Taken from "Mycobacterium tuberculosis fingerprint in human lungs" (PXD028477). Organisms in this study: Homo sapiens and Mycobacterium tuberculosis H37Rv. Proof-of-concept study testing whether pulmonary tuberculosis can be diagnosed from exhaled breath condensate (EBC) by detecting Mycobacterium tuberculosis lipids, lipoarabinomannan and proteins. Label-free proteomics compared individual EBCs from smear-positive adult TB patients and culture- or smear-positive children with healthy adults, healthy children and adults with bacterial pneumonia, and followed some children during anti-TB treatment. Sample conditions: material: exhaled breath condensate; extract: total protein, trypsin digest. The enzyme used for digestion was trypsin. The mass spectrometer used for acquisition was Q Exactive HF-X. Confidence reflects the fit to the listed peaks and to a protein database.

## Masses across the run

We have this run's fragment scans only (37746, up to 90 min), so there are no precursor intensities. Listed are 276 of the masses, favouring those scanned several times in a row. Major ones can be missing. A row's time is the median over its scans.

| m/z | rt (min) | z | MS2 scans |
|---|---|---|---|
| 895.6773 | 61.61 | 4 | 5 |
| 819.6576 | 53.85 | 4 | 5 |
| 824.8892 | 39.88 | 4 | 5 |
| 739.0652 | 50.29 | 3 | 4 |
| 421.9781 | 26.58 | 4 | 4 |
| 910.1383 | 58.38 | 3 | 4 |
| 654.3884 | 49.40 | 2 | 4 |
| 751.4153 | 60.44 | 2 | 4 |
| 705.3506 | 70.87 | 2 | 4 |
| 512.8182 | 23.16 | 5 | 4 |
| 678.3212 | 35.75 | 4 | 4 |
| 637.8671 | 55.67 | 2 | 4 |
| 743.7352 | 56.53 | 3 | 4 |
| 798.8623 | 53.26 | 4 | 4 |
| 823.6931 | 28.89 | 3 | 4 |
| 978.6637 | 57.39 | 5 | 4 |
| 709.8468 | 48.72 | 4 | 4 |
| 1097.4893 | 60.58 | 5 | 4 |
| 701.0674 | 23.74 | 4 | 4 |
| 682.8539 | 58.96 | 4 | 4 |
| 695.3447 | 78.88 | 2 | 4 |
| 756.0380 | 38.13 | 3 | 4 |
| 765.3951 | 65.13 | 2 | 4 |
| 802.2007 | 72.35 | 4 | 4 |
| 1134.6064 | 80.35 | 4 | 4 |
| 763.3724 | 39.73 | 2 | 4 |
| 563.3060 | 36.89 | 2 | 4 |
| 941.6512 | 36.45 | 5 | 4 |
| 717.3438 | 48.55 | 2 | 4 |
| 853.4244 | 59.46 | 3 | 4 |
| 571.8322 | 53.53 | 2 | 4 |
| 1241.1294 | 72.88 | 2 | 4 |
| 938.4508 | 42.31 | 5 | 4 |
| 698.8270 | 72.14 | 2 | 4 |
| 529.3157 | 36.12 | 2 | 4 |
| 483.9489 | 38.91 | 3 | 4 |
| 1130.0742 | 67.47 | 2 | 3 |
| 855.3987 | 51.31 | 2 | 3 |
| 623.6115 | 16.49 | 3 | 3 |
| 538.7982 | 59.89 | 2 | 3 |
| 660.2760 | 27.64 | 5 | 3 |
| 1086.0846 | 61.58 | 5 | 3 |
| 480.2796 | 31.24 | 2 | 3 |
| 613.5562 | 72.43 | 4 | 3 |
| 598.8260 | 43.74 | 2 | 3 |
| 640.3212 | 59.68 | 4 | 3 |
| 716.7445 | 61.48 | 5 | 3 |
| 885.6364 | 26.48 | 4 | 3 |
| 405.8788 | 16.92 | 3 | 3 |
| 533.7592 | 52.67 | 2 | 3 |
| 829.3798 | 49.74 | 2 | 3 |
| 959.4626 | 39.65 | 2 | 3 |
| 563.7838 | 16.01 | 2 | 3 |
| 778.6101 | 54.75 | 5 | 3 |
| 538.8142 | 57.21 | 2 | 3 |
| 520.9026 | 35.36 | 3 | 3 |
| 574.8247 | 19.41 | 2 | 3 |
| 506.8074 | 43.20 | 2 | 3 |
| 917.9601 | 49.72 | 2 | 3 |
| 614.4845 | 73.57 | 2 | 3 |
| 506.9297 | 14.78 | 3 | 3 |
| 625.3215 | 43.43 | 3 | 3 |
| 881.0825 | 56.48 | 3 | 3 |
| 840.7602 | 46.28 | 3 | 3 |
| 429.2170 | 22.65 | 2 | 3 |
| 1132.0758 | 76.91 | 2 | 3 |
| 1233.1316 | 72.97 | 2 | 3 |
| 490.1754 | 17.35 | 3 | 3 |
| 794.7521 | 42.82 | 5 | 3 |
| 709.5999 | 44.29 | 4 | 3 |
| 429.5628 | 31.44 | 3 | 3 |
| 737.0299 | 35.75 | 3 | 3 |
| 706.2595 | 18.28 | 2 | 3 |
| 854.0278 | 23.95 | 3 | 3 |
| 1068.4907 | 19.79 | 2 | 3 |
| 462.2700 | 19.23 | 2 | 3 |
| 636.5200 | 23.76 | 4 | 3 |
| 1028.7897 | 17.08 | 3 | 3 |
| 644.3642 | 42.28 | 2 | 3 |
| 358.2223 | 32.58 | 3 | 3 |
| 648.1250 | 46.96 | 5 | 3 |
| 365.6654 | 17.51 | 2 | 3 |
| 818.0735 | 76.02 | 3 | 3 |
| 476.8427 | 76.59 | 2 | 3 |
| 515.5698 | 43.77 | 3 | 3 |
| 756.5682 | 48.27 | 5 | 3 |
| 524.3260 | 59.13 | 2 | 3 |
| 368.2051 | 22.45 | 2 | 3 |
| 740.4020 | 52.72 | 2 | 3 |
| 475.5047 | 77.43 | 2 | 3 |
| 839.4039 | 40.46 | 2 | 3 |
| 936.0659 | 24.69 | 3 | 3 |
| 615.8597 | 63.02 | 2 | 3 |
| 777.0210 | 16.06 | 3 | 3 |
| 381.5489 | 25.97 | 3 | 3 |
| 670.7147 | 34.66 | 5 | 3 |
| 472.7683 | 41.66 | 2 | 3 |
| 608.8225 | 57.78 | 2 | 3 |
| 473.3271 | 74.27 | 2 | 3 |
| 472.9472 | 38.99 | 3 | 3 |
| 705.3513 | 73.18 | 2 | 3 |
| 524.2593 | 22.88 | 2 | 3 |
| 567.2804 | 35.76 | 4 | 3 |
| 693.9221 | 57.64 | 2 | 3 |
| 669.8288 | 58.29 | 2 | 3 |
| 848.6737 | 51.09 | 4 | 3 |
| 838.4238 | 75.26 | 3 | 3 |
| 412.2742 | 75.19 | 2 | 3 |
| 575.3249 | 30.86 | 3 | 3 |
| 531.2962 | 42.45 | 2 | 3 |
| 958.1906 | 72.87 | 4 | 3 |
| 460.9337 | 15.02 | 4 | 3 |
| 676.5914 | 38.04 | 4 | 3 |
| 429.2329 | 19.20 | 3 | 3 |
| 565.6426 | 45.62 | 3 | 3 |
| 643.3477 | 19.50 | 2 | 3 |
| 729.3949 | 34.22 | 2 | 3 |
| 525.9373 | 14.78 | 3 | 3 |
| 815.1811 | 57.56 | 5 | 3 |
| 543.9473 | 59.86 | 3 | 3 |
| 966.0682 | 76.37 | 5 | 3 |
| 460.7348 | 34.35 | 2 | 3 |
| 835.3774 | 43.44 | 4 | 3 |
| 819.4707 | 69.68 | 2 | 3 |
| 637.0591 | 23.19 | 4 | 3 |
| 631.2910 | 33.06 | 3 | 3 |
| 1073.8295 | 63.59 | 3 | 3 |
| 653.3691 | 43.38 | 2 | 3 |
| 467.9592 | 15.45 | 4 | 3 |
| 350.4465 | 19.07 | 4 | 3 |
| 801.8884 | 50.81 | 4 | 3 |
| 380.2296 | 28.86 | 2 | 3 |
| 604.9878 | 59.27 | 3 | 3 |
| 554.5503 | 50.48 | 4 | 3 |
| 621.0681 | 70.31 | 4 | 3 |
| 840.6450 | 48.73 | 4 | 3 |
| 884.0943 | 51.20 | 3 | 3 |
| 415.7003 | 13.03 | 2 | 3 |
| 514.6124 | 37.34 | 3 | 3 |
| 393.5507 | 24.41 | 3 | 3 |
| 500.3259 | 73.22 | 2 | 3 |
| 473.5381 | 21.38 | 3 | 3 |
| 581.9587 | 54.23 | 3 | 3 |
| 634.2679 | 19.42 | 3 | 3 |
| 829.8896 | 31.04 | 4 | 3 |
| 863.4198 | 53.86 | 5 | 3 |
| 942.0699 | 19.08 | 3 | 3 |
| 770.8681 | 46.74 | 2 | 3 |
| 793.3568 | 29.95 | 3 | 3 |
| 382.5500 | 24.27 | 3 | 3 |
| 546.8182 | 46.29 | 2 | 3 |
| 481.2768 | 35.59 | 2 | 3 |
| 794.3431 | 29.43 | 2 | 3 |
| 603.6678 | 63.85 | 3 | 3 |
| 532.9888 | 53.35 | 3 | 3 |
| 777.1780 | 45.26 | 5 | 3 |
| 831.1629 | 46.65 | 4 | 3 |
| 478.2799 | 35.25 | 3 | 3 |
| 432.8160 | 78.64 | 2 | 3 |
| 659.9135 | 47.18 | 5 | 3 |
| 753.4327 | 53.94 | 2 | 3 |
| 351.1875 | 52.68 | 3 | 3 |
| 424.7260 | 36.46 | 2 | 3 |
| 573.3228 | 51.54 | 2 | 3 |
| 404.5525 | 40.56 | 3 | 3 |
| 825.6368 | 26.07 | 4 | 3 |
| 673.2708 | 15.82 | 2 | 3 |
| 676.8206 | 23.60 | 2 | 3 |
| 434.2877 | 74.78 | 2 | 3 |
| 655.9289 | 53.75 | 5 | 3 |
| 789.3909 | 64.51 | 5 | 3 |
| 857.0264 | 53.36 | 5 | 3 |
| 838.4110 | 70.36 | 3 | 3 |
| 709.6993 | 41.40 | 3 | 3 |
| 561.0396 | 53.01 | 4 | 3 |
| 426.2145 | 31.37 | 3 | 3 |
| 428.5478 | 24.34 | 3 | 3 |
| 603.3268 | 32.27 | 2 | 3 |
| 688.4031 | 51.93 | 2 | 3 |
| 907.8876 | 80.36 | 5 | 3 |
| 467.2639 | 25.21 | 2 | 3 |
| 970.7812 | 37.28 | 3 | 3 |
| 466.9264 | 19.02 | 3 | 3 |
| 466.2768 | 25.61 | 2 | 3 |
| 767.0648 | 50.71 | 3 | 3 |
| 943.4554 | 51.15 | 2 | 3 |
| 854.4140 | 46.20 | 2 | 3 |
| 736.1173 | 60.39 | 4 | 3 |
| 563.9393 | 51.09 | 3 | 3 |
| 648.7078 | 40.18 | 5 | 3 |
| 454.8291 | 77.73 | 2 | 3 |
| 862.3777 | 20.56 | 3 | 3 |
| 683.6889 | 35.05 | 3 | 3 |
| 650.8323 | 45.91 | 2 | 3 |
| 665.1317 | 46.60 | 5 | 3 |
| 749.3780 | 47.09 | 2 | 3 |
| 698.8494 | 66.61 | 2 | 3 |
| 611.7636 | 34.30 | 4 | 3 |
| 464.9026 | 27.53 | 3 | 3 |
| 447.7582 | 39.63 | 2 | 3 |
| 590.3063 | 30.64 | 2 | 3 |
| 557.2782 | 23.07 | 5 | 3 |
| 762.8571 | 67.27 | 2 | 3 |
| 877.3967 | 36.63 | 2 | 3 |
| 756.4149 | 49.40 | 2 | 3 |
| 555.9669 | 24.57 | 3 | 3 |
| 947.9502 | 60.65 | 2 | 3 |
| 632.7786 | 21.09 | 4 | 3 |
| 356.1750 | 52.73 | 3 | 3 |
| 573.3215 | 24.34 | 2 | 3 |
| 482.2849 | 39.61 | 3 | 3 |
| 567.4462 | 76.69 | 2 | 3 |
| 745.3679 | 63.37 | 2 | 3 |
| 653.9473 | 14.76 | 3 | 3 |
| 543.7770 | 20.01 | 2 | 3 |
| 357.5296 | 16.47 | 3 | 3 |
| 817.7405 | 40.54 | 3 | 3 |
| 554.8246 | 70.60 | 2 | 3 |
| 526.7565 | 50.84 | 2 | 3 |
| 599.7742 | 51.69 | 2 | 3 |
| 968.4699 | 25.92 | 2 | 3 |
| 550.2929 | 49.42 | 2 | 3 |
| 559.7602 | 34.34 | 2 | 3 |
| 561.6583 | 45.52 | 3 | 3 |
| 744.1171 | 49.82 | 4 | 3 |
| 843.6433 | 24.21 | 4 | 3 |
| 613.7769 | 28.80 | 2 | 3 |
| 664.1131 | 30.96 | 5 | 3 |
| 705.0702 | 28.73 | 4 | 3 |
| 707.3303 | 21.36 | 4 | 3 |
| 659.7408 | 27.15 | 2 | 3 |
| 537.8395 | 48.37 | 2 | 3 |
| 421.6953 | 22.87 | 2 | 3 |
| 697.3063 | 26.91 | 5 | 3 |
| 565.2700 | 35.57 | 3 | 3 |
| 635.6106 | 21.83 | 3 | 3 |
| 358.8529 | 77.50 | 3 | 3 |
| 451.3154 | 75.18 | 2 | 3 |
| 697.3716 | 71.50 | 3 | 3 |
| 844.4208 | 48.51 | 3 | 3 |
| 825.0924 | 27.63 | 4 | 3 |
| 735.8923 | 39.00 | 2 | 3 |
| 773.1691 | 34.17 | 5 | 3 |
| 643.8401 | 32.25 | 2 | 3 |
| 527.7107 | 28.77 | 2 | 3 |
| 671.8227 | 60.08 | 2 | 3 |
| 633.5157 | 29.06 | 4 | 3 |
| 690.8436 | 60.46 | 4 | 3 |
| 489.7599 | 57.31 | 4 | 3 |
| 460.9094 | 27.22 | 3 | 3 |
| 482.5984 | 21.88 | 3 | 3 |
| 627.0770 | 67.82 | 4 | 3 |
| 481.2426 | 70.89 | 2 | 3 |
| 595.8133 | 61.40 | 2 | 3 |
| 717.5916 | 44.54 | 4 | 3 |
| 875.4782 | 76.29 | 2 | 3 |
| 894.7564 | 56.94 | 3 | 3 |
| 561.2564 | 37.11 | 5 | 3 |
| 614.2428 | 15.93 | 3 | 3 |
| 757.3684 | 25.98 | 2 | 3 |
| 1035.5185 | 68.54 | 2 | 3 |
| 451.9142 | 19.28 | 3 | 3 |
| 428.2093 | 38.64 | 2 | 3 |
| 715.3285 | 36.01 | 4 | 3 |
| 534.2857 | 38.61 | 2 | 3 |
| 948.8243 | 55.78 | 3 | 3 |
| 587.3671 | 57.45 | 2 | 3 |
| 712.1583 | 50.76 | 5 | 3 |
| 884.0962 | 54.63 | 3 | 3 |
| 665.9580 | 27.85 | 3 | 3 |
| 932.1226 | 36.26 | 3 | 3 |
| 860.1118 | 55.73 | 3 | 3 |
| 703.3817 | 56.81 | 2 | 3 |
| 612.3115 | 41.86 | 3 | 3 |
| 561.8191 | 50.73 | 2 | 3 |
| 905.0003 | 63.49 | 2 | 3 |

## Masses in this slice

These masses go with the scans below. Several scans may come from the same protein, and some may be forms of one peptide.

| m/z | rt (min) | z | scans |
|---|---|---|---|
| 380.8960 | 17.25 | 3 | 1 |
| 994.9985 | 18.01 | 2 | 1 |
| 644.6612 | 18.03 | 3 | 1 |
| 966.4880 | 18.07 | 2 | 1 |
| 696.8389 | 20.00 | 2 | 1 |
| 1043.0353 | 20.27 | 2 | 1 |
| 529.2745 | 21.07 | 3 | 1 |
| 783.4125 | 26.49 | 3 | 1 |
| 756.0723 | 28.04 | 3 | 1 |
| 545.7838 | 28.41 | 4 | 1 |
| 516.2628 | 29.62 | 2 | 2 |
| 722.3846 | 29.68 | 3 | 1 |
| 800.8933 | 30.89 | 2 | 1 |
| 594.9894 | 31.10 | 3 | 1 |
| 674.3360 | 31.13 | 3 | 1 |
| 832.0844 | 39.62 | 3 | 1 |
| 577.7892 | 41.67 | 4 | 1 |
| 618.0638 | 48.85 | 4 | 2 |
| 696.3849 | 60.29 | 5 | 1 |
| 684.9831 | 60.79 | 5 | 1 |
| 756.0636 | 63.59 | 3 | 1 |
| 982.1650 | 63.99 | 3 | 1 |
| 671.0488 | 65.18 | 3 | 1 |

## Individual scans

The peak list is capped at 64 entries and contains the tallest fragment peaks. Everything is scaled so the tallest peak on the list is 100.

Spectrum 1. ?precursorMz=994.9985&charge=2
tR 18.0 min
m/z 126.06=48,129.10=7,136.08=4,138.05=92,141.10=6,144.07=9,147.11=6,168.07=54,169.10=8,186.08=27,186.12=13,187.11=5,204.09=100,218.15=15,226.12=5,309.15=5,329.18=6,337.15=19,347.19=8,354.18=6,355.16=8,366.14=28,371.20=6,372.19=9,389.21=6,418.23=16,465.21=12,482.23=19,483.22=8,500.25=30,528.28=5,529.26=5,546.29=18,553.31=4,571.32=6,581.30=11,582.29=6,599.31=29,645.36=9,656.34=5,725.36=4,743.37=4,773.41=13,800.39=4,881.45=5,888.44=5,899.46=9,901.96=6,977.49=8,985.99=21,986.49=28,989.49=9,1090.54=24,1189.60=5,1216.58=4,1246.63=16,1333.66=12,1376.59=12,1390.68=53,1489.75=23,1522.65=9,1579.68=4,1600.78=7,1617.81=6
Sequence: EGK[Carbamidomethyl]QVGSGVTTDQVQAEAK, probability 0.45; else [Carbamidomethyl]-EGKQVGSGVTTDQVQAEAK, probability 0.25
Fragment ions under the best match: y1-H2O at 129.10, y1 at 147.11, y2 at 218.15, y3-H2O at 329.18, y3 at 347.19, b3-H2O at 354.18, b3-NH3 at 355.16, internal GK[Carbamidomethyl]Q at 371.20, b3 at 372.19, y4 at 418.23, b4-H2O at 482.23, b4-NH3 at 483.22, b4 at 500.25, y5-H2O at 528.28, y5-NH3 at 529.26, y5 at 546.29, a5 at 571.32, b5-H2O at 581.30, b5-NH3 at 582.29, b5 at 599.31, y6 at 645.36, b6 at 656.34, b7-H2O at 725.36, b7 at 743.37, y7 at 773.41, b8 at 800.39, b9-H2O at 881.45, y8 at 888.44, b9 at 899.46, y17++ at 901.96, precursor-H2O++ at 985.99, precursor-NH3++ at 986.49, y9 at 989.49, y10 at 1090.54, y11 at 1189.60, b12 at 1216.58, y12 at 1246.63, y13 at 1333.66, y14 at 1390.68, y15 at 1489.75, y16-NH3 at 1600.78, y16 at 1617.81

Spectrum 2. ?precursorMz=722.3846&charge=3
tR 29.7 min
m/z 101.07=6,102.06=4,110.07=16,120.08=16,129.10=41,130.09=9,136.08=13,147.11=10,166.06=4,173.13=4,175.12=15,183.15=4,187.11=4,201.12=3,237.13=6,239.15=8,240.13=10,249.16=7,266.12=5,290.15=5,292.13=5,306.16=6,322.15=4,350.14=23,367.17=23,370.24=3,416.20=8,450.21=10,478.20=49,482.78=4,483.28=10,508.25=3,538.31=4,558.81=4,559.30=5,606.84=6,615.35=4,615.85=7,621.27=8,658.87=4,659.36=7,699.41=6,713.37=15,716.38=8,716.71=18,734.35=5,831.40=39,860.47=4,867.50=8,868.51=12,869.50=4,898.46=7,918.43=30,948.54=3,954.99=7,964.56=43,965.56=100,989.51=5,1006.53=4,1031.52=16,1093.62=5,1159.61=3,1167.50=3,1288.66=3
Sequence: QKLHELQEKLSPLGEEMR, probability 0.99
Fragment ions: a1 at 101.07, imm E at 102.06, imm H at 110.07, b2-H2O++ at 120.08, y1 at 175.12, b2-H2O at 239.15, b2-NH3 at 240.13, y2 at 306.16, b3 at 370.24, y7++ at 416.20, internal HELQ at 508.25, b9-H2O++ at 558.81, b9-NH3++ at 559.30, b10-H2O++ at 615.35, b10-NH3++ at 615.85, y5 at 621.27, b11-H2O++ at 658.87, b11-NH3++ at 659.36, precursor-H2O+++ at 716.38, precursor-NH3+++ at 716.71, y6 at 734.35, y7 at 831.40, b7-NH3 at 860.47, y15++ at 898.46, y8 at 918.43, y16++ at 954.99, b8-NH3 at 989.51, b8 at 1006.53, y9 at 1031.52, y10 at 1159.61, y11 at 1288.66

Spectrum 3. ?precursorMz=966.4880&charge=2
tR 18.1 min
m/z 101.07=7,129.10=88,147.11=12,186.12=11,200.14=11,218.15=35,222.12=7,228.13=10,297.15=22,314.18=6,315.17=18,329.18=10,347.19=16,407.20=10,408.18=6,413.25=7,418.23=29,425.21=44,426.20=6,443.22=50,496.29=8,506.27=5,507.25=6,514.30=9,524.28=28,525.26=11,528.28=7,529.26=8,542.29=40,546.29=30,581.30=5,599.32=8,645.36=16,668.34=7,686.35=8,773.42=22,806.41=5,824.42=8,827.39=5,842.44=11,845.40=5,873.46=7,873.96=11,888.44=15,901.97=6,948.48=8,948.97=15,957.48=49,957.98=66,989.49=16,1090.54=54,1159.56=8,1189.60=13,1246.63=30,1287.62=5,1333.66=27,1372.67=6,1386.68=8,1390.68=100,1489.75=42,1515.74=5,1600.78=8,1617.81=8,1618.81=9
Sequence: EGKQVGSGVTTDQVQAEAK, probability 0.99
Fragment ions: imm Q at 101.07, y1-H2O at 129.10, y1 at 147.11, internal GK at 186.12, y2-H2O at 200.14, y2 at 218.15, internal QV at 228.13, b3-H2O at 297.15, internal GKQ at 314.18, b3 at 315.17, y3-H2O at 329.18, y3 at 347.19, internal GKQV at 413.25, y4 at 418.23, b4-H2O at 425.21, b4-NH3 at 426.20, b4 at 443.22, a5 at 514.30, b5-H2O at 524.28, b5-NH3 at 525.26, y5-H2O at 528.28, y5-NH3 at 529.26, b5 at 542.29, y5 at 546.29, b6-H2O at 581.30, b6 at 599.32, y6 at 645.36, b7-H2O at 668.34, b7 at 686.35, y7 at 773.42, b9-H2O at 824.42, b9 at 842.44, y17++ at 873.46, y17++ 13C at 873.96, y8 at 888.44, y18++ at 901.97, precursor-H2O++ at 957.48, precursor-NH3++ at 957.98, y9 at 989.49, y10 at 1090.54, b12 at 1159.56, y11 at 1189.60, y12 at 1246.63, b13 at 1287.62, y13 at 1333.66, y14-H2O at 1372.67, b14 at 1386.68, y14 at 1390.68, y15 at 1489.75, y16-NH3 at 1600.78, y16 at 1617.81, y16 13C at 1618.81

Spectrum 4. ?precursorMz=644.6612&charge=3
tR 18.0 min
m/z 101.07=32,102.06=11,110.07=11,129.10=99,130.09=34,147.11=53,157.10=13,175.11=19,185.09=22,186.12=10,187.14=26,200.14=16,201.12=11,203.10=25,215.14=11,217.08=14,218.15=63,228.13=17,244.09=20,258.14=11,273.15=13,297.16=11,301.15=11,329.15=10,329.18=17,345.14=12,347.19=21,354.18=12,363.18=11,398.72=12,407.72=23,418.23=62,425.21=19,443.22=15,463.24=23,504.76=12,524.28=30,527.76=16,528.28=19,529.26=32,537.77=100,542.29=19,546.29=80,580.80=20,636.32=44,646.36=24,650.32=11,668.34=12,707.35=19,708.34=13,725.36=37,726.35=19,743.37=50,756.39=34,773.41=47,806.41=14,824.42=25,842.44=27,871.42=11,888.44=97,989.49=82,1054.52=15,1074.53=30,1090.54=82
Same neutral mass as scan 3, in a different charge state and at about the same time. Recurring here: that scan's y2, y3, y4, y5, y7, y8, y9 and y10.
Sequence: EGKQVGSGVTTDQVQAEAK, probability 0.99
Fragment ions: imm Q at 101.07, a1 at 102.06, y1-H2O at 129.10, y1-NH3 at 130.09, y1 at 147.11, internal VG at 157.10, internal TT-CO at 175.11, internal TT-H2O at 185.09, internal GK at 186.12, y2-H2O at 200.14, y2-NH3 at 201.12, internal TT at 203.10, internal TD at 217.08, y2 at 218.15, internal QV at 228.13, internal DQ at 244.09, internal GVT at 258.14, b3-H2O at 297.16, internal VGSG at 301.15, internal QAE at 329.15, y3-H2O at 329.18, internal TDQ at 345.14, y3 at 347.19, b8-H2O++ at 363.18, y4 at 418.23, b4-H2O at 425.21, b4 at 443.22, b10-H2O++ at 463.24, b5-H2O at 524.28, y5-H2O at 528.28, y5-NH3 at 529.26, b5 at 542.29, y5 at 546.29, b7-H2O at 668.34, b8-H2O at 725.36, b8 at 743.37, y7-NH3 at 756.39, y7 at 773.41, b9-H2O at 824.42, b9 at 842.44, y8-NH3 at 871.42, y8 at 888.44, y9 at 989.49, y10 at 1090.54

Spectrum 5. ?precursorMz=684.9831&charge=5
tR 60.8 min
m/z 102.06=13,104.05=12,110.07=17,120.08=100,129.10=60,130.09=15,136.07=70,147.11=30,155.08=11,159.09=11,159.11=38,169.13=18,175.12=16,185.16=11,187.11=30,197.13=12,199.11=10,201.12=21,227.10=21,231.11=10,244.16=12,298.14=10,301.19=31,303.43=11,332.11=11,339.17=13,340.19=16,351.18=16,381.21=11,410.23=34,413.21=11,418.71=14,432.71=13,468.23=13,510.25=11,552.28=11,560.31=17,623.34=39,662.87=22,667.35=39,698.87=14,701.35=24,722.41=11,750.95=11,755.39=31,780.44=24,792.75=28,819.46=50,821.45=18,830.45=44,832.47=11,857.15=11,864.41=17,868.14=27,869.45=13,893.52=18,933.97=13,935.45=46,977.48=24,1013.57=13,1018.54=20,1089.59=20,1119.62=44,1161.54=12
Sequence: ATEHLSTLSEKAKPALEDLRQGLLPVLESFK, probability 0.90
Fragment ions: imm E at 102.06, imm H at 110.07, imm F at 120.08, y1-H2O at 129.10, y1-NH3 at 130.09, y1 at 147.11, b2-H2O at 155.08, y3 at 381.21, y7++ at 410.23, y4 at 510.25, b5 at 552.28, y5 at 623.34, b13++ at 698.87, y6 at 722.41, b22+++ at 792.75, y7 at 819.46, b23+++ at 830.45, b24+++ at 868.14

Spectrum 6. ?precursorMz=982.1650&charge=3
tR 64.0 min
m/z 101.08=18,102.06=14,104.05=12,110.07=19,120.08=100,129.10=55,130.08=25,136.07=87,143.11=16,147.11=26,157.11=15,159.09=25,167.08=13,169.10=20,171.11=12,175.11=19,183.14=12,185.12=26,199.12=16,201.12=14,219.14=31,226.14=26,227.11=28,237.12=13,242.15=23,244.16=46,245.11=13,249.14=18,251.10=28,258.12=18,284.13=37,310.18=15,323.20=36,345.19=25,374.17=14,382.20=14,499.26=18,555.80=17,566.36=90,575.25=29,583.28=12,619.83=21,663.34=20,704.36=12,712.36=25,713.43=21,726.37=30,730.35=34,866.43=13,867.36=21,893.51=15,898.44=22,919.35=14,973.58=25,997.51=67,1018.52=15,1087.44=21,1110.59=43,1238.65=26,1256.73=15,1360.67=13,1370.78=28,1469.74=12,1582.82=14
Sequence: YGPPC[Carbamidomethyl]PSC[Carbamidomethyl]PAPEFLGGPSVFLFPPKPK picked at isotope +1, probability 0.90
Fragment ions: imm E at 102.06, imm F at 120.08, y1-H2O at 129.10, imm Y at 136.07, y2 at 244.16, internal PEF at 374.17, y5 at 566.36, y6 at 713.43, b8 at 919.35, y8 at 973.58, b10 at 1087.44, y11 at 1256.73, y13 at 1370.78

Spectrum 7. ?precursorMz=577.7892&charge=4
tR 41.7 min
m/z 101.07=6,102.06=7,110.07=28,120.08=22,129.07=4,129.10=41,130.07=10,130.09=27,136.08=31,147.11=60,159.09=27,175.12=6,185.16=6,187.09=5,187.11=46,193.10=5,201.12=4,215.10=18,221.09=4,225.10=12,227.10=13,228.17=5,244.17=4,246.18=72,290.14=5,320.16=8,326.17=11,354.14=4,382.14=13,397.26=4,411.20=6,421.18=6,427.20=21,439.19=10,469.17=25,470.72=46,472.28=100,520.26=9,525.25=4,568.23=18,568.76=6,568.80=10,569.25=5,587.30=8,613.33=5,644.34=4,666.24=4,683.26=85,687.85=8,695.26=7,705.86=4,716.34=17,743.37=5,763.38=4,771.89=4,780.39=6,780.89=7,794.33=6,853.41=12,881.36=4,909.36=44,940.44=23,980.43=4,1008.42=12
Sequence: VGYVSGWGQSDNFK[Carbamidomethyl]LTDHLK, probability 0.35
Fragment ions: imm Q at 101.07, imm H at 110.07, imm F at 120.08, a2 at 129.10, y1-NH3 at 130.09, imm Y at 136.08, y1 at 147.11, imm W at 159.09, b3 at 320.16, internal TDH at 354.14, y3 at 397.26, y5 at 613.33, y10++ at 644.34, y11++ at 687.85, y12-NH3++ at 743.37, y13++ at 780.39, y13++ 13C at 780.89

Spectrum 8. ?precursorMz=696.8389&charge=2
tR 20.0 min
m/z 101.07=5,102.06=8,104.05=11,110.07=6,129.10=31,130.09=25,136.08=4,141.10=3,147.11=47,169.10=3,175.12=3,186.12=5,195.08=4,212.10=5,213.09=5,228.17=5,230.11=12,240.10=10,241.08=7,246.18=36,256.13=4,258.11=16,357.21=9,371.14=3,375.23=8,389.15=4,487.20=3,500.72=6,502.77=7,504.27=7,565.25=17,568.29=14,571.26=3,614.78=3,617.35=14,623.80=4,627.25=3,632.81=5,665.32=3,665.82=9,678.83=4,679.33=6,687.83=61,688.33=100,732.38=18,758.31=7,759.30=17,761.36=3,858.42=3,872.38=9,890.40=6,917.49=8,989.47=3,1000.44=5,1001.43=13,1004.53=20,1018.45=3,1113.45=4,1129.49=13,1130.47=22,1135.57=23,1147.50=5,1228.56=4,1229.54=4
Sequence: QEMSK[Carbamidomethyl]DLEEVK, probability 0.90
Fragment ions: a1 at 101.07, imm E at 102.06, imm M at 104.05, y1-H2O at 129.10, y1-NH3 at 130.09, y1 at 147.11, y2-H2O at 228.17, a2 at 230.11, b2-H2O at 240.10, b2-NH3 at 241.08, y2 at 246.18, b2 at 258.11, y3-H2O at 357.21, b3-H2O at 371.14, y3 at 375.23, b3 at 389.15, internal DLEE at 487.20, b8-H2O++ at 500.72, y8++ at 502.77, y4 at 504.27, b9-H2O++ at 565.25, y9++ at 568.29, b10-H2O++ at 614.78, y5 at 617.35, y10-H2O++ at 623.80, y10++ at 632.81, precursor-H2O++ at 687.83, precursor-NH3++ at 688.33, y6 at 732.38, b6-H2O at 758.31, b6-NH3 at 759.30, b7-NH3 at 872.38, y7 at 917.49, b8-H2O at 1000.44, b8-NH3 at 1001.43, y8 at 1004.53, b8 at 1018.45, b9-H2O at 1129.49, b9-NH3 at 1130.47, y9 at 1135.57, b9 at 1147.50, b10-H2O at 1228.56, b10-NH3 at 1229.54

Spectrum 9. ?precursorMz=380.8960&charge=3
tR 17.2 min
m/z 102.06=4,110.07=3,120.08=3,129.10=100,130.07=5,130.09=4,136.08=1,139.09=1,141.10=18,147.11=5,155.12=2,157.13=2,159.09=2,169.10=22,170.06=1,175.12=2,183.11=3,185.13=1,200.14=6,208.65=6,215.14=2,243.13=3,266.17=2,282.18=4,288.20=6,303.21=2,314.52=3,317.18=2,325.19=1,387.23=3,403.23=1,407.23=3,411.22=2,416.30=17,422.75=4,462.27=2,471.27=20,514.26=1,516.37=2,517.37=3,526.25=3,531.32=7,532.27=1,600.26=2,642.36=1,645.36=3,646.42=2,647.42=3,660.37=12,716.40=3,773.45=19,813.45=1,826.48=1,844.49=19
Sequence: no reliable match

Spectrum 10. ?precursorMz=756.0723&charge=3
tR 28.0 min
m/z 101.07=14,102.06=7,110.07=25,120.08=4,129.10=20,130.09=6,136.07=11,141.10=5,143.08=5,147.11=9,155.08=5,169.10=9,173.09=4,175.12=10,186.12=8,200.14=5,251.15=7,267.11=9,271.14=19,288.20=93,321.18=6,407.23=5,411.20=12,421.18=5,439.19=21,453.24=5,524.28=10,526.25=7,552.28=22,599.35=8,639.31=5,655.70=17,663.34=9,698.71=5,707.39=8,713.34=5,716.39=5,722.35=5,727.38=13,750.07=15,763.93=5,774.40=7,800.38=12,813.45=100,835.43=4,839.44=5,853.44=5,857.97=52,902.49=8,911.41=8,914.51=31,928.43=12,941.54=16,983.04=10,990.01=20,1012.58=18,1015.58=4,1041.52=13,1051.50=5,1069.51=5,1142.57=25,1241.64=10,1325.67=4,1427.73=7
Sequence: ATEHLSTLSEK[Carbamidomethyl]AKPALEDLR, probability 0.90
Fragment ions: imm E at 102.06, imm H at 110.07, internal PA-CO at 141.10, b2-H2O at 155.08, internal PA at 169.10, b2 at 173.09, y1 at 175.12, internal AK at 200.14, internal HL at 251.15, internal EH at 267.11, y2 at 288.20, y7++ at 407.23, a4 at 411.20, b4-H2O at 421.18, b4 at 439.19, a5 at 524.28, b10-H2O++ at 526.25, b5 at 552.28, y10++ at 599.35, b6 at 639.31, y17+++ at 655.70, b12++ at 663.34, y18+++ at 698.71, y12++ at 707.39, y6 at 716.39, b7-H2O at 722.35, b13++ at 727.38, precursor-H2O+++ at 750.07, y13++ at 763.93, y7 at 813.45, b8-H2O at 835.43, b8 at 853.44, y15++ at 857.97, y16++ at 914.51, y8 at 941.54, y17++ at 983.04, b18++ at 990.01, y9 at 1012.58, a10 at 1041.52, b10-H2O at 1051.50, b10 at 1069.51, b12 at 1325.67

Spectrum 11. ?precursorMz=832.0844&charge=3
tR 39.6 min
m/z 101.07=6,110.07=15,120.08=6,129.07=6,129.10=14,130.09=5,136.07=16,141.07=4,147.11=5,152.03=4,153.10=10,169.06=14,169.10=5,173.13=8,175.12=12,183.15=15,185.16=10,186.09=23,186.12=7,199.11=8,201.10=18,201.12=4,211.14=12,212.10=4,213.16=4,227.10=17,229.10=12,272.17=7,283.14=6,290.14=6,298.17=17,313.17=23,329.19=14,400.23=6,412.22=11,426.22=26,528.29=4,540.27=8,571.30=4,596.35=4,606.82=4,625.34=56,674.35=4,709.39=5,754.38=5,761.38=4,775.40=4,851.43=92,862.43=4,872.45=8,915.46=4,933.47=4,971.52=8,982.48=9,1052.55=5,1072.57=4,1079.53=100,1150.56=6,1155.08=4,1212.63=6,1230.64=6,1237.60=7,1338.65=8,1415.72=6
Sequence: GQPLSPEK[Carbamidomethyl]YVTSAPMPEPQAPGR, probability 0.70; else GQPLSPE[Carbamidomethyl]KYVTSAPMPEPQAPGR, probability 0.05
Fragment ions under the best match: imm Q at 101.07, imm Y at 136.07, b2-NH3 at 169.06, internal AP at 169.10, internal LS-CO at 173.13, y1 at 175.12, internal PL-CO at 183.15, b2 at 186.09, internal PE-CO at 199.11, internal PM-CO at 201.10, internal LS at 201.12, internal PL at 211.14, internal PE at 227.10, internal PM at 229.10, b3 at 283.14, internal PLS at 298.17, y6++ at 313.17, y3 at 329.19, y4 at 400.23, internal PEK[Carbamidomethyl] at 412.22, y8++ at 426.22, y5 at 528.29, y10++ at 540.27, y6 at 625.34, internal PEK[Carbamidomethyl]YV at 674.35, internal PLSPEK[Carbamidomethyl] at 709.39, y7 at 754.38, internal PEK[Carbamidomethyl]YVT at 775.40, y8 at 851.43, y9 at 982.48, y10 at 1079.53, y11 at 1150.56, y21++ at 1155.08, y12 at 1237.60, y13 at 1338.65, b13 at 1415.72

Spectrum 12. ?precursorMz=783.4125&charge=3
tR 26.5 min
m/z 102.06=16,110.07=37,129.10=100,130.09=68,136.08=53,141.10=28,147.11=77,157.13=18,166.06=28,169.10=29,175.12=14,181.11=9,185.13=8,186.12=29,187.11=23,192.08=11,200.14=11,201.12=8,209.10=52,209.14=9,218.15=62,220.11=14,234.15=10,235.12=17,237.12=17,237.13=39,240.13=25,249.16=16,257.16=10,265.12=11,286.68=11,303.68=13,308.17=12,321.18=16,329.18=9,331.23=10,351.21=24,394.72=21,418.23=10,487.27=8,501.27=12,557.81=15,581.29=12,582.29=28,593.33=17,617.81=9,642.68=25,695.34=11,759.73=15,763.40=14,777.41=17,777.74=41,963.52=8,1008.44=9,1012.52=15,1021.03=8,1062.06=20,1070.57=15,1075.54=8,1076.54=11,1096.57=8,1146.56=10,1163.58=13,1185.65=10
Sequence: AHVDALRTHLAPYSDELRQR, probability 0.90
Fragment ions: imm E at 102.06, imm H at 110.07, imm Y at 136.08, y1 at 175.12, a2 at 181.11, b2 at 209.10, y4++ at 286.68, b3 at 308.17, y5++ at 351.21, b9++ at 501.27, b10++ at 557.81, y9++ at 582.29, b11++ at 593.33, y10++ at 617.81, y19+++ at 759.73, precursor-H2O+++ at 777.41, precursor-NH3+++ at 777.74, y16++ at 963.52, y17-NH3++ at 1012.52, y17++ at 1021.03, y18-NH3++ at 1062.06, y18++ at 1070.57, y9-NH3 at 1146.56, y9 at 1163.58, b11 at 1185.65

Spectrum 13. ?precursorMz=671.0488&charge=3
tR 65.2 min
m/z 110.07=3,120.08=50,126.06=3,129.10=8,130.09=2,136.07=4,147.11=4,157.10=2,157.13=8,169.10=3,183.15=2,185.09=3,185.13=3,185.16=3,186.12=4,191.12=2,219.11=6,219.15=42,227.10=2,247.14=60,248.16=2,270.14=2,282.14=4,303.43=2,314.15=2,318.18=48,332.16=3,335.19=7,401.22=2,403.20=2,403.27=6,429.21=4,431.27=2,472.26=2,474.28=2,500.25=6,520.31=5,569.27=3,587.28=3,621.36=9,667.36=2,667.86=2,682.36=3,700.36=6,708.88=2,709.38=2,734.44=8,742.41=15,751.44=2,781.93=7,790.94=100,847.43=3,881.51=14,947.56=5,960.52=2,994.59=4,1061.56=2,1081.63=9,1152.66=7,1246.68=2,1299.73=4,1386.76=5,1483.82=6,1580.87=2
Sequence: VFAIPPSFASIFLTK[Carbamidomethyl]STK, probability 0.90
Fragment ions: imm F at 120.08, y1-H2O at 129.10, y1-NH3 at 130.09, y1 at 147.11, internal PS-CO at 157.10, internal AI-CO at 157.13, internal PS at 185.09, internal AI at 185.13, internal FA-CO at 191.12, internal FA at 219.11, a2 at 219.15, b2 at 247.14, y2 at 248.16, internal PPS at 282.14, internal PSF-H2O at 314.15, b3 at 318.18, internal PSF at 332.16, y3 at 335.19, internal PSFA at 403.20, a4 at 403.27, internal PPSF at 429.21, b4 at 431.27, internal PPSFA at 500.25, y4 at 520.31, internal PPSFAS at 587.28, y5 at 621.36, y6 at 734.44, y13++ at 742.41, y14-H2O++ at 781.93, y14++ at 790.94, y7 at 881.51, y8 at 994.59, y9 at 1081.63, y10 at 1152.66, y11 at 1299.73, y12 at 1386.76, y13 at 1483.82, y14 at 1580.87

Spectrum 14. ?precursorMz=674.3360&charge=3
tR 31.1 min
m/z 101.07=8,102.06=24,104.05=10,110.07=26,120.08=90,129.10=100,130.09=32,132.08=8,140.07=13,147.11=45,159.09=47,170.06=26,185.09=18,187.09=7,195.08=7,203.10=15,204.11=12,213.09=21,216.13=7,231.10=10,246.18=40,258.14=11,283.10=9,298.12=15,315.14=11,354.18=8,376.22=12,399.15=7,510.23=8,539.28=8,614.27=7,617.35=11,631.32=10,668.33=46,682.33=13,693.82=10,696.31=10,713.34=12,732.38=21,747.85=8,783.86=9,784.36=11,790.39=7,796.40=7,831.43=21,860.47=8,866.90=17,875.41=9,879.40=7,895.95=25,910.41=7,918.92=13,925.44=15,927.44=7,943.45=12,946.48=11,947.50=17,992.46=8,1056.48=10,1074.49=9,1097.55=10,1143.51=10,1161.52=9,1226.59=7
Compared with scan 8, this peptide measures about 628.32 Da heavier. The peaks in common include scan 8's y1, y2, y5 and y6.
Sequence: ETEGLRQEMSKDLEEVK, probability 0.99
Fragment ions: imm Q at 101.07, a1 at 102.06, imm M at 104.05, y1-H2O at 129.10, y1-NH3 at 130.09, y1 at 147.11, a2 at 203.10, b2-H2O at 213.09, internal SK at 216.13, b2 at 231.10, y2 at 246.18, b4-H2O at 399.15, y5 at 617.35, y16+++ at 631.32, y11++ at 668.33, b12-H2O++ at 693.82, y6 at 732.38, b7-H2O at 796.40, y14++ at 831.43, y7 at 860.47, b15-H2O++ at 879.40, y15++ at 895.95, b8-H2O at 925.44, b8 at 943.45, y16++ at 946.48, y8 at 947.50, b9-H2O at 1056.48, b9 at 1074.49, b10-H2O at 1143.51, b10 at 1161.52

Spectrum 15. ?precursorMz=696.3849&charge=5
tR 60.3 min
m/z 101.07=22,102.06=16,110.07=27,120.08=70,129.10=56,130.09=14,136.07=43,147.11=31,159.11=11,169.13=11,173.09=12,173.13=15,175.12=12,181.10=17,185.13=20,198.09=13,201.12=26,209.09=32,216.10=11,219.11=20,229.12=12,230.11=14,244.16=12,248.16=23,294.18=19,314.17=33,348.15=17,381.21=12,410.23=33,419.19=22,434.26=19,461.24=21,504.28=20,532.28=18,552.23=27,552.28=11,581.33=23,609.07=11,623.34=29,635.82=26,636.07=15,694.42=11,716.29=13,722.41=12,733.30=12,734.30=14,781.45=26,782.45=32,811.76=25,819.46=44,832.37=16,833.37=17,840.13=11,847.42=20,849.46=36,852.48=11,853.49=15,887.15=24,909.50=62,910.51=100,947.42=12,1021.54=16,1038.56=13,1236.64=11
Sequence: ATEHLSTLSEKAK[Carbamidomethyl]PALEDLRQGLLPVLESFK, probability 0.15; else ATEHLSTLSEK[Carbamidomethyl]AKPALEDLRQGLLPVLESFK, probability 0.15
Fragment ions under the best match: imm Q at 101.07, imm E at 102.06, imm H at 110.07, imm F at 120.08, y1-H2O at 129.10, y1-NH3 at 130.09, y1 at 147.11, b2 at 173.09, y2 at 294.18, internal ALE at 314.17, y3 at 381.21, y7++ at 410.23, b5 at 552.28, y5 at 623.34, y6 at 722.41, b22+++ at 811.76, y7 at 819.46, b23+++ at 849.46, b24+++ at 887.15

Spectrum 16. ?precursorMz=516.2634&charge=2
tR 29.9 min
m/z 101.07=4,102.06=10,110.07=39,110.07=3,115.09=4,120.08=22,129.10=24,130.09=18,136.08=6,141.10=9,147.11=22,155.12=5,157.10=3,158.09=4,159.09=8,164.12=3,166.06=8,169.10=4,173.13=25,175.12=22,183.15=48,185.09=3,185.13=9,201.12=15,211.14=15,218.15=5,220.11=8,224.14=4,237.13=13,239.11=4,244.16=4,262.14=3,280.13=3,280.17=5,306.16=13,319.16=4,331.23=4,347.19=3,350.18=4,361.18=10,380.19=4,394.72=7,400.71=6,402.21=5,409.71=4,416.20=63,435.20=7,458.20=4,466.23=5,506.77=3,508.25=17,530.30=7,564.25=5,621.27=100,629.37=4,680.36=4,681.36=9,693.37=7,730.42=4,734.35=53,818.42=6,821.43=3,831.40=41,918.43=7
Compared with scan 2, this peptide measures about 1133.62 Da lighter. The peaks in common include scan 2's y1, y2, y5, y6, y7, y7++ and y8.
Sequence: LSPLGEEMR, probability 0.99
Fragment ions: imm E at 102.06, internal SP-CO at 157.10, y1-NH3 at 158.09, a2 at 173.13, y1 at 175.12, internal PL-CO at 183.15, internal SP at 185.09, b2 at 201.12, internal PL at 211.14, b3-H2O at 280.17, y2 at 306.16, y7++ at 416.20, y3 at 435.20, y4 at 564.25, y5 at 621.27, y6 at 734.35, y7 at 831.40, y8 at 918.43

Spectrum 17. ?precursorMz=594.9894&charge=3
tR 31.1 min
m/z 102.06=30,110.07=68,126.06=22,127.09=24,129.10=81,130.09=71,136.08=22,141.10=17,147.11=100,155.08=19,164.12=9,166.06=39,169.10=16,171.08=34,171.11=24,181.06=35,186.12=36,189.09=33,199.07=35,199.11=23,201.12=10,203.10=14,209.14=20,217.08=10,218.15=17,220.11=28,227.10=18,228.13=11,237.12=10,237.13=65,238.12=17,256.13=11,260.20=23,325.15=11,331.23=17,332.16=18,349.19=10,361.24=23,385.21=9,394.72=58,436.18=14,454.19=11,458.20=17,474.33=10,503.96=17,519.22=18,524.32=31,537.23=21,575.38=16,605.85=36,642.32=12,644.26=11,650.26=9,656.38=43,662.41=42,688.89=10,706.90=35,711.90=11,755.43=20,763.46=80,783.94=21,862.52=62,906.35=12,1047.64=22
Sequence: ESGPTTYK[Carbamidomethyl]VTSTLTIK, probability 0.90
Fragment ions: a1 at 102.06, internal GP-CO at 127.09, y1-H2O at 129.10, y1-NH3 at 130.09, imm Y at 136.08, y1 at 147.11, internal GP at 155.08, internal PT-CO at 171.11, a2 at 189.09, b2-H2O at 199.07, internal PT at 199.11, internal VT at 201.12, internal TT at 203.10, b2 at 217.08, internal GPT-H2O at 238.12, internal GPT at 256.13, y2 at 260.20, internal YK[Carbamidomethyl] at 349.19, y3 at 361.24, b5-H2O at 454.19, y4 at 474.33, y13+++ at 503.96, y9++ at 524.32, y5 at 575.38, y10++ at 605.85, y11++ at 656.38, y6 at 662.41, y12++ at 706.90, y13++ at 755.43, y7 at 763.46, y14++ at 783.94, y8 at 862.52, y9 at 1047.64

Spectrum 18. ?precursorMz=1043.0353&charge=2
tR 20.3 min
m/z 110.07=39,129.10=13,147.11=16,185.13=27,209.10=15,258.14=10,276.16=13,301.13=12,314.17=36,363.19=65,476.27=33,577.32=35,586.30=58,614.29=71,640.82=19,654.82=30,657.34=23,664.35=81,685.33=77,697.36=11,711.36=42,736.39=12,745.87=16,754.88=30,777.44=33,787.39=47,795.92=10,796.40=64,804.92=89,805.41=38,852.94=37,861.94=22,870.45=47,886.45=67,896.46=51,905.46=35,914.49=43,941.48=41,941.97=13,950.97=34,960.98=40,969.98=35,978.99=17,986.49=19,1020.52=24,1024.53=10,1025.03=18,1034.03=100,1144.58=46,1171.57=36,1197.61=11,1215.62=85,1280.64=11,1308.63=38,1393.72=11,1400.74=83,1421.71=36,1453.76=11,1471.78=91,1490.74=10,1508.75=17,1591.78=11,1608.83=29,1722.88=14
Sequence: LAEYHAK[Carbamidomethyl]ATEHLSTLSEK, probability 0.90
Fragment ions: imm H at 110.07, y1-H2O at 129.10, y1 at 147.11, b2 at 185.13, internal HA at 209.10, y2-H2O at 258.14, y2 at 276.16, internal YH at 301.13, b3 at 314.17, y3 at 363.19, y4 at 476.27, y5 at 577.32, a5 at 586.30, b5 at 614.29, b11++ at 654.82, a6 at 657.34, y6 at 664.35, b6 at 685.33, b12++ at 711.36, y13++ at 736.39, b13-H2O++ at 745.87, b13++ at 754.88, y7 at 777.44, y14-H2O++ at 795.92, b14-H2O++ at 796.40, y14++ at 804.92, b15-H2O++ at 852.94, b15++ at 861.94, b7 at 870.45, y15++ at 886.45, b16-H2O++ at 896.46, b16++ at 905.46, y8 at 914.49, b8 at 941.48, y16-H2O++ at 941.97, y16++ at 950.97, b17-H2O++ at 960.98, b17++ at 969.98, y17++ at 986.49, b9-H2O at 1024.53, precursor-H2O++ at 1034.03, y10 at 1144.58, b10 at 1171.57, y11-H2O at 1197.61, y11 at 1215.62, a11 at 1280.64, b11 at 1308.63, a12 at 1393.72, y12 at 1400.74, b12 at 1421.71, y13-H2O at 1453.76, y13 at 1471.78, b13-H2O at 1490.74, b13 at 1508.75, b14-H2O at 1591.78, y14 at 1608.83, b15 at 1722.88

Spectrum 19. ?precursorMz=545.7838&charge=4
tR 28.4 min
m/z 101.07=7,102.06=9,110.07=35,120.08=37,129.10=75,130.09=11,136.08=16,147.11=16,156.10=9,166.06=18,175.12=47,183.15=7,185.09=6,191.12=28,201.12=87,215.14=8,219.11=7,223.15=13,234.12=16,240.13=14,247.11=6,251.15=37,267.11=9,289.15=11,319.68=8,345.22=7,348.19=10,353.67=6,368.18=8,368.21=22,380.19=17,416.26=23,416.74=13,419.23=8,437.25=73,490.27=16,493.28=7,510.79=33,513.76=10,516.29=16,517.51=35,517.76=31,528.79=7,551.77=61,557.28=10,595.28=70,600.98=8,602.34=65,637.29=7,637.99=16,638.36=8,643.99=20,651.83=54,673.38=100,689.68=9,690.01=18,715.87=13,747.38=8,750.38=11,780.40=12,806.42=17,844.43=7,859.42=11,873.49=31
Sequence: LHELQEKLSPLGEEMRDR, probability 0.99
Fragment ions: imm Q at 101.07, imm E at 102.06, imm H at 110.07, y1 at 175.12, a2 at 223.15, b2 at 251.15, y4++ at 289.15, y5++ at 353.67, y9+++ at 368.18, b3 at 380.19, b4 at 493.28, y17++++ at 517.51, y17++++ 13C at 517.76, y9++ at 551.77, y10++ at 595.28, y15+++ at 600.98, y16+++ at 643.99, y11++ at 651.83, b12++ at 673.38, y17+++ at 689.68, y17+++ 13C at 690.01, y12++ at 715.87, b6 at 750.38, y13++ at 780.40, y14++ at 844.43, b15-NH3++ at 859.42

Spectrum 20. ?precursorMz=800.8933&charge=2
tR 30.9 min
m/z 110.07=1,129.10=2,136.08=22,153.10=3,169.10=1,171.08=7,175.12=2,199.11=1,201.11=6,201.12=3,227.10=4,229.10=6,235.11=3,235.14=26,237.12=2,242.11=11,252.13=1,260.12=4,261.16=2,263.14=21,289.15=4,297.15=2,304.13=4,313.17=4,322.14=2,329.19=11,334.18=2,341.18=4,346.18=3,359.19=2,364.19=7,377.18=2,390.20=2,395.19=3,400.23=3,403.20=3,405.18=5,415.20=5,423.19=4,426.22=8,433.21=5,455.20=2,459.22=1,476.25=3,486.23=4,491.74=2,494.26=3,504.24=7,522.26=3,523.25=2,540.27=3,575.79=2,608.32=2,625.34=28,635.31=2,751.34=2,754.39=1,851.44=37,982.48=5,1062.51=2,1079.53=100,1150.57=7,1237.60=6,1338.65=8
Sequence: YVTSAPMPEPQAPGR, probability 0.99
Fragment ions: imm Y at 136.08, internal AP at 169.10, y1 at 175.12, internal PE-CO at 199.11, internal PM-CO at 201.11, internal VT at 201.12, internal PE at 227.10, internal PM at 229.10, a2 at 235.14, internal TSA-H2O at 242.11, internal TSA at 260.12, b2 at 263.14, internal PQA at 297.15, y3 at 329.19, b3-H2O at 346.18, internal VTSA at 359.19, b3 at 364.19, y4 at 400.23, y8++ at 426.22, b4-H2O at 433.21, internal PMPE at 455.20, y9++ at 491.74, a5 at 494.26, b5-H2O at 504.24, b5 at 522.26, internal PEPQA at 523.25, y10++ at 540.27, y11++ at 575.79, y6-NH3 at 608.32, y6 at 625.34, y7 at 754.39, y8 at 851.44, y9 at 982.48, y10-NH3 at 1062.51, y10 at 1079.53, y11 at 1150.57, y12 at 1237.60, y13 at 1338.65

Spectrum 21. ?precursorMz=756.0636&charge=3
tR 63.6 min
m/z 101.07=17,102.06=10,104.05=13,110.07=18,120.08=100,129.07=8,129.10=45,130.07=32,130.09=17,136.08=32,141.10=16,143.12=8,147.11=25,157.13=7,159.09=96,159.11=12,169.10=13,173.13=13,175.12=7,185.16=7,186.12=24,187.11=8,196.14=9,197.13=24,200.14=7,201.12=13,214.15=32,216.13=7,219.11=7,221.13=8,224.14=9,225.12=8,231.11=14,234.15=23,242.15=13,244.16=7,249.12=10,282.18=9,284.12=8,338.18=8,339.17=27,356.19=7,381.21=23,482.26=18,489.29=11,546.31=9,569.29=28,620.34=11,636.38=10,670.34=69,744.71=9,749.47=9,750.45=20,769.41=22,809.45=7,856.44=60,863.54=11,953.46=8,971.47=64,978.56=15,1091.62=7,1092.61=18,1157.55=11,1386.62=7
Sequence: QLNLK[Carbamidomethyl]LLDNWDSVTSTFSK, probability 0.75
Fragment ions: a1 at 101.07, imm F at 120.08, y1-H2O at 129.10, y1-NH3 at 130.09, y1 at 147.11, imm W at 159.09, internal SV-CO at 159.11, internal SV-H2O at 169.10, internal VT-CO at 173.13, internal SV at 187.11, internal VT at 201.12, a2 at 214.15, y2-H2O at 216.13, internal TF-CO at 221.13, b2-H2O at 224.14, b2-NH3 at 225.12, internal TF-H2O at 231.11, y2 at 234.15, b2 at 242.15, internal TF at 249.12, b3-H2O at 338.18, b3-NH3 at 339.17, b3 at 356.19, y3 at 381.21, y4 at 482.26, b8-H2O++ at 489.29, b9-H2O++ at 546.31, y5 at 569.29, b5-H2O at 636.38, y6 at 670.34, b6-H2O at 749.47, b6-NH3 at 750.45, y7 at 769.41, y8 at 856.44, b7-NH3 at 863.54, y9-H2O at 953.46, y9 at 971.47, b8-NH3 at 978.56, b9-H2O at 1091.62, b9-NH3 at 1092.61, y10 at 1157.55, y12 at 1386.62

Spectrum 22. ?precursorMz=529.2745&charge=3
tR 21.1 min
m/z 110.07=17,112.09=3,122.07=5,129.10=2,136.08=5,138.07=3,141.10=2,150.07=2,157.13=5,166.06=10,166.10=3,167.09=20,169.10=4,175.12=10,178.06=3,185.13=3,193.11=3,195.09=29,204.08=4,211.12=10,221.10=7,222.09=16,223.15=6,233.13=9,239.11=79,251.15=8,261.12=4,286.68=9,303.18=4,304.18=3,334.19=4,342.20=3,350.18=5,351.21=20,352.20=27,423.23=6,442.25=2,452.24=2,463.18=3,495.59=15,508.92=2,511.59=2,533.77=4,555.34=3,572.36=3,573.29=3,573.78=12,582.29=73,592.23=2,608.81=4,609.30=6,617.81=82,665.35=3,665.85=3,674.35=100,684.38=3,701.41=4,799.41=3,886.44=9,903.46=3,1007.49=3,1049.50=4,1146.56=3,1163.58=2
Against scan 12, this peptide measures about 762.41 Da lighter. Recurring here: scan 12's y1, y4++, y5++, y9, y9++ and y10++. Shifted by that mass: that scan's b11 to 423.23 (b4 here).
Sequence: THLAPYSDELRQR, probability 0.99
Fragment ions: imm H at 110.07, imm R-NH3 at 112.09, imm Y at 136.08, internal AP-CO at 141.10, internal LA-CO at 157.13, internal AP at 169.10, y1 at 175.12, internal LA at 185.13, a2 at 211.12, b2-H2O at 221.10, internal HL-CO at 223.15, internal PY-CO at 233.13, b2 at 239.11, internal HL at 251.15, internal PY at 261.12, y4++ at 286.68, y2 at 303.18, b3-H2O at 334.19, y5-H2O++ at 342.20, y5++ at 351.21, b3 at 352.20, b4 at 423.23, y3-NH3 at 442.25, y7++ at 452.24, internal PYSD at 463.18, y12+++ at 495.59, y8++ at 533.77, y4-NH3 at 555.34, y4 at 572.36, y9-H2O++ at 573.29, y9-NH3++ at 573.78, y9++ at 582.29, internal PYSDE at 592.23, y10-H2O++ at 608.81, y10-NH3++ at 609.30, y10++ at 617.81, y11++ at 674.35, y5-NH3 at 684.38, y5 at 701.41, y6-NH3 at 799.41, y7-NH3 at 886.44, y7 at 903.46, y8-NH3 at 1049.50, y9-NH3 at 1146.56, y9 at 1163.58

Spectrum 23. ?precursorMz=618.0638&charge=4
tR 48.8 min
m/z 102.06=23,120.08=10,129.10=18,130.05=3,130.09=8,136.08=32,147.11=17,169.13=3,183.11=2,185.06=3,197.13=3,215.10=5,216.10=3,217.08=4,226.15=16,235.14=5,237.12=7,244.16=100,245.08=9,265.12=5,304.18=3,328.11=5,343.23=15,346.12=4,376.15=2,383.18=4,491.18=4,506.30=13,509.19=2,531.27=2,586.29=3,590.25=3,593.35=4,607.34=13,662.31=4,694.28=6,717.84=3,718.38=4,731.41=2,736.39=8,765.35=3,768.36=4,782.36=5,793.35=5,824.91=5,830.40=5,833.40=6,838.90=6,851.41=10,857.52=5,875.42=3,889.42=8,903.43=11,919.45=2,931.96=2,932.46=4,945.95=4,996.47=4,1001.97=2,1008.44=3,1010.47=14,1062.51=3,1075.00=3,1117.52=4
Sequence: DSGRDYVSQFEGSALGK[Carbamidomethyl]QLNLK, probability 0.35
Fragment ions: imm E at 102.06, imm F at 120.08, y1-H2O at 129.10, y1-NH3 at 130.09, imm Y at 136.08, y1 at 147.11, b2-H2O at 185.06, internal GSA at 216.10, y4++ at 244.16, y11++ at 593.35, b6 at 694.28, y13++ at 731.41, a7 at 765.35, b7 at 793.35, y7 at 857.52, b9 at 1008.44

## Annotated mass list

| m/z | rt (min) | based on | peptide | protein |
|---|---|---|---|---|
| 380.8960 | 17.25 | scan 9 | not assigned | - |
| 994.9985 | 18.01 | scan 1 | EGK[Carbamidomethyl]QVGSGVTTDQVQAEAK (only a guess) | IGHM (or a close relative), if the peptide is right |
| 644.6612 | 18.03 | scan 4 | EGKQVGSGVTTDQVQAEAK | IGHM (or a close relative) |
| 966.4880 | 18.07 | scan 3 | EGKQVGSGVTTDQVQAEAK | IGHM (or a close relative) |
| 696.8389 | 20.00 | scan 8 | QEMSK[Carbamidomethyl]DLEEVK | APOA1 |
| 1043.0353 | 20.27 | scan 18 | LAEYHAK[Carbamidomethyl]ATEHLSTLSEK | APOA1 |
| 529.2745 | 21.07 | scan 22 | THLAPYSDELRQR | APOA1 |
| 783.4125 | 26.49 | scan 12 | AHVDALRTHLAPYSDELRQR | APOA1 |
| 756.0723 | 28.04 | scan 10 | ATEHLSTLSEK[Carbamidomethyl]AKPALEDLR | APOA1 |
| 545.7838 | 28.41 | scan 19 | LHELQEKLSPLGEEMRDR | APOA1 |
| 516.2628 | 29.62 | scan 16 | LSPLGEEMR | APOA1 |
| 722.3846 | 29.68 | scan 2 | QKLHELQEKLSPLGEEMR | APOA1 |
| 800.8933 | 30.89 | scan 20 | YVTSAPMPEPQAPGR | IGHM (or a close relative) |
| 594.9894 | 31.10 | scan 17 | ESGPTTYK[Carbamidomethyl]VTSTLTIK | IGHM (or a close relative) |
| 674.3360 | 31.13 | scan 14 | ETEGLRQEMSKDLEEVK | APOA1 |
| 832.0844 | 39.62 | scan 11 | GQPLSPEK[Carbamidomethyl]YVTSAPMPEPQAPGR (uncertain) | IGHM, if the peptide is right |
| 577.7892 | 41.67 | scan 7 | VGYVSGWGQSDNFK[Carbamidomethyl]LTDHLK (only a guess) | HPR, if the peptide is right |
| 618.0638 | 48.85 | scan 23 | DSGRDYVSQFEGSALGK[Carbamidomethyl]QLNLK (only a guess) | APOA1, if the peptide is right |
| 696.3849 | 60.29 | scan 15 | ATEHLSTLSEKAK[Carbamidomethyl]PALEDLRQGLLPVLESFK (only a guess) | APOA1, if the peptide is right |
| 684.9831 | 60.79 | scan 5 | ATEHLSTLSEKAKPALEDLRQGLLPVLESFK | APOA1 |
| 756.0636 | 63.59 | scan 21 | QLNLK[Carbamidomethyl]LLDNWDSVTSTFSK (uncertain) | APOA1, if the peptide is right |
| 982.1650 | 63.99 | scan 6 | YGPPC[Carbamidomethyl]PSC[Carbamidomethyl]PAPEFLGGPSVFLFPPKPK picked at isotope +1 | IGHG4 |
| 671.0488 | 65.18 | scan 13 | VFAIPPSFASIFLTK[Carbamidomethyl]STK | IGHM (or a close relative) |

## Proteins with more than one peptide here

- Scans 2, 5, 8, 10, 12, 14, 16, 18, 19 and 22: 10 peptides of Apolipoprotein A-I (APOA1, P02647). These scans cover residues 102-118, 156-175, 178-197 and 213-250 of its 267 residues. Scans 15, 21 and 23 may belong here too.
- Scans 3, 4, 13, 17 and 20: 4 peptides of Immunoglobulin heavy constant mu (IGHM, P01871). These scans cover residues 151-185, 224-241 and 377-391 of its 474 residues. Each could also come from a close relative. Scans 1 and 11 may belong here too.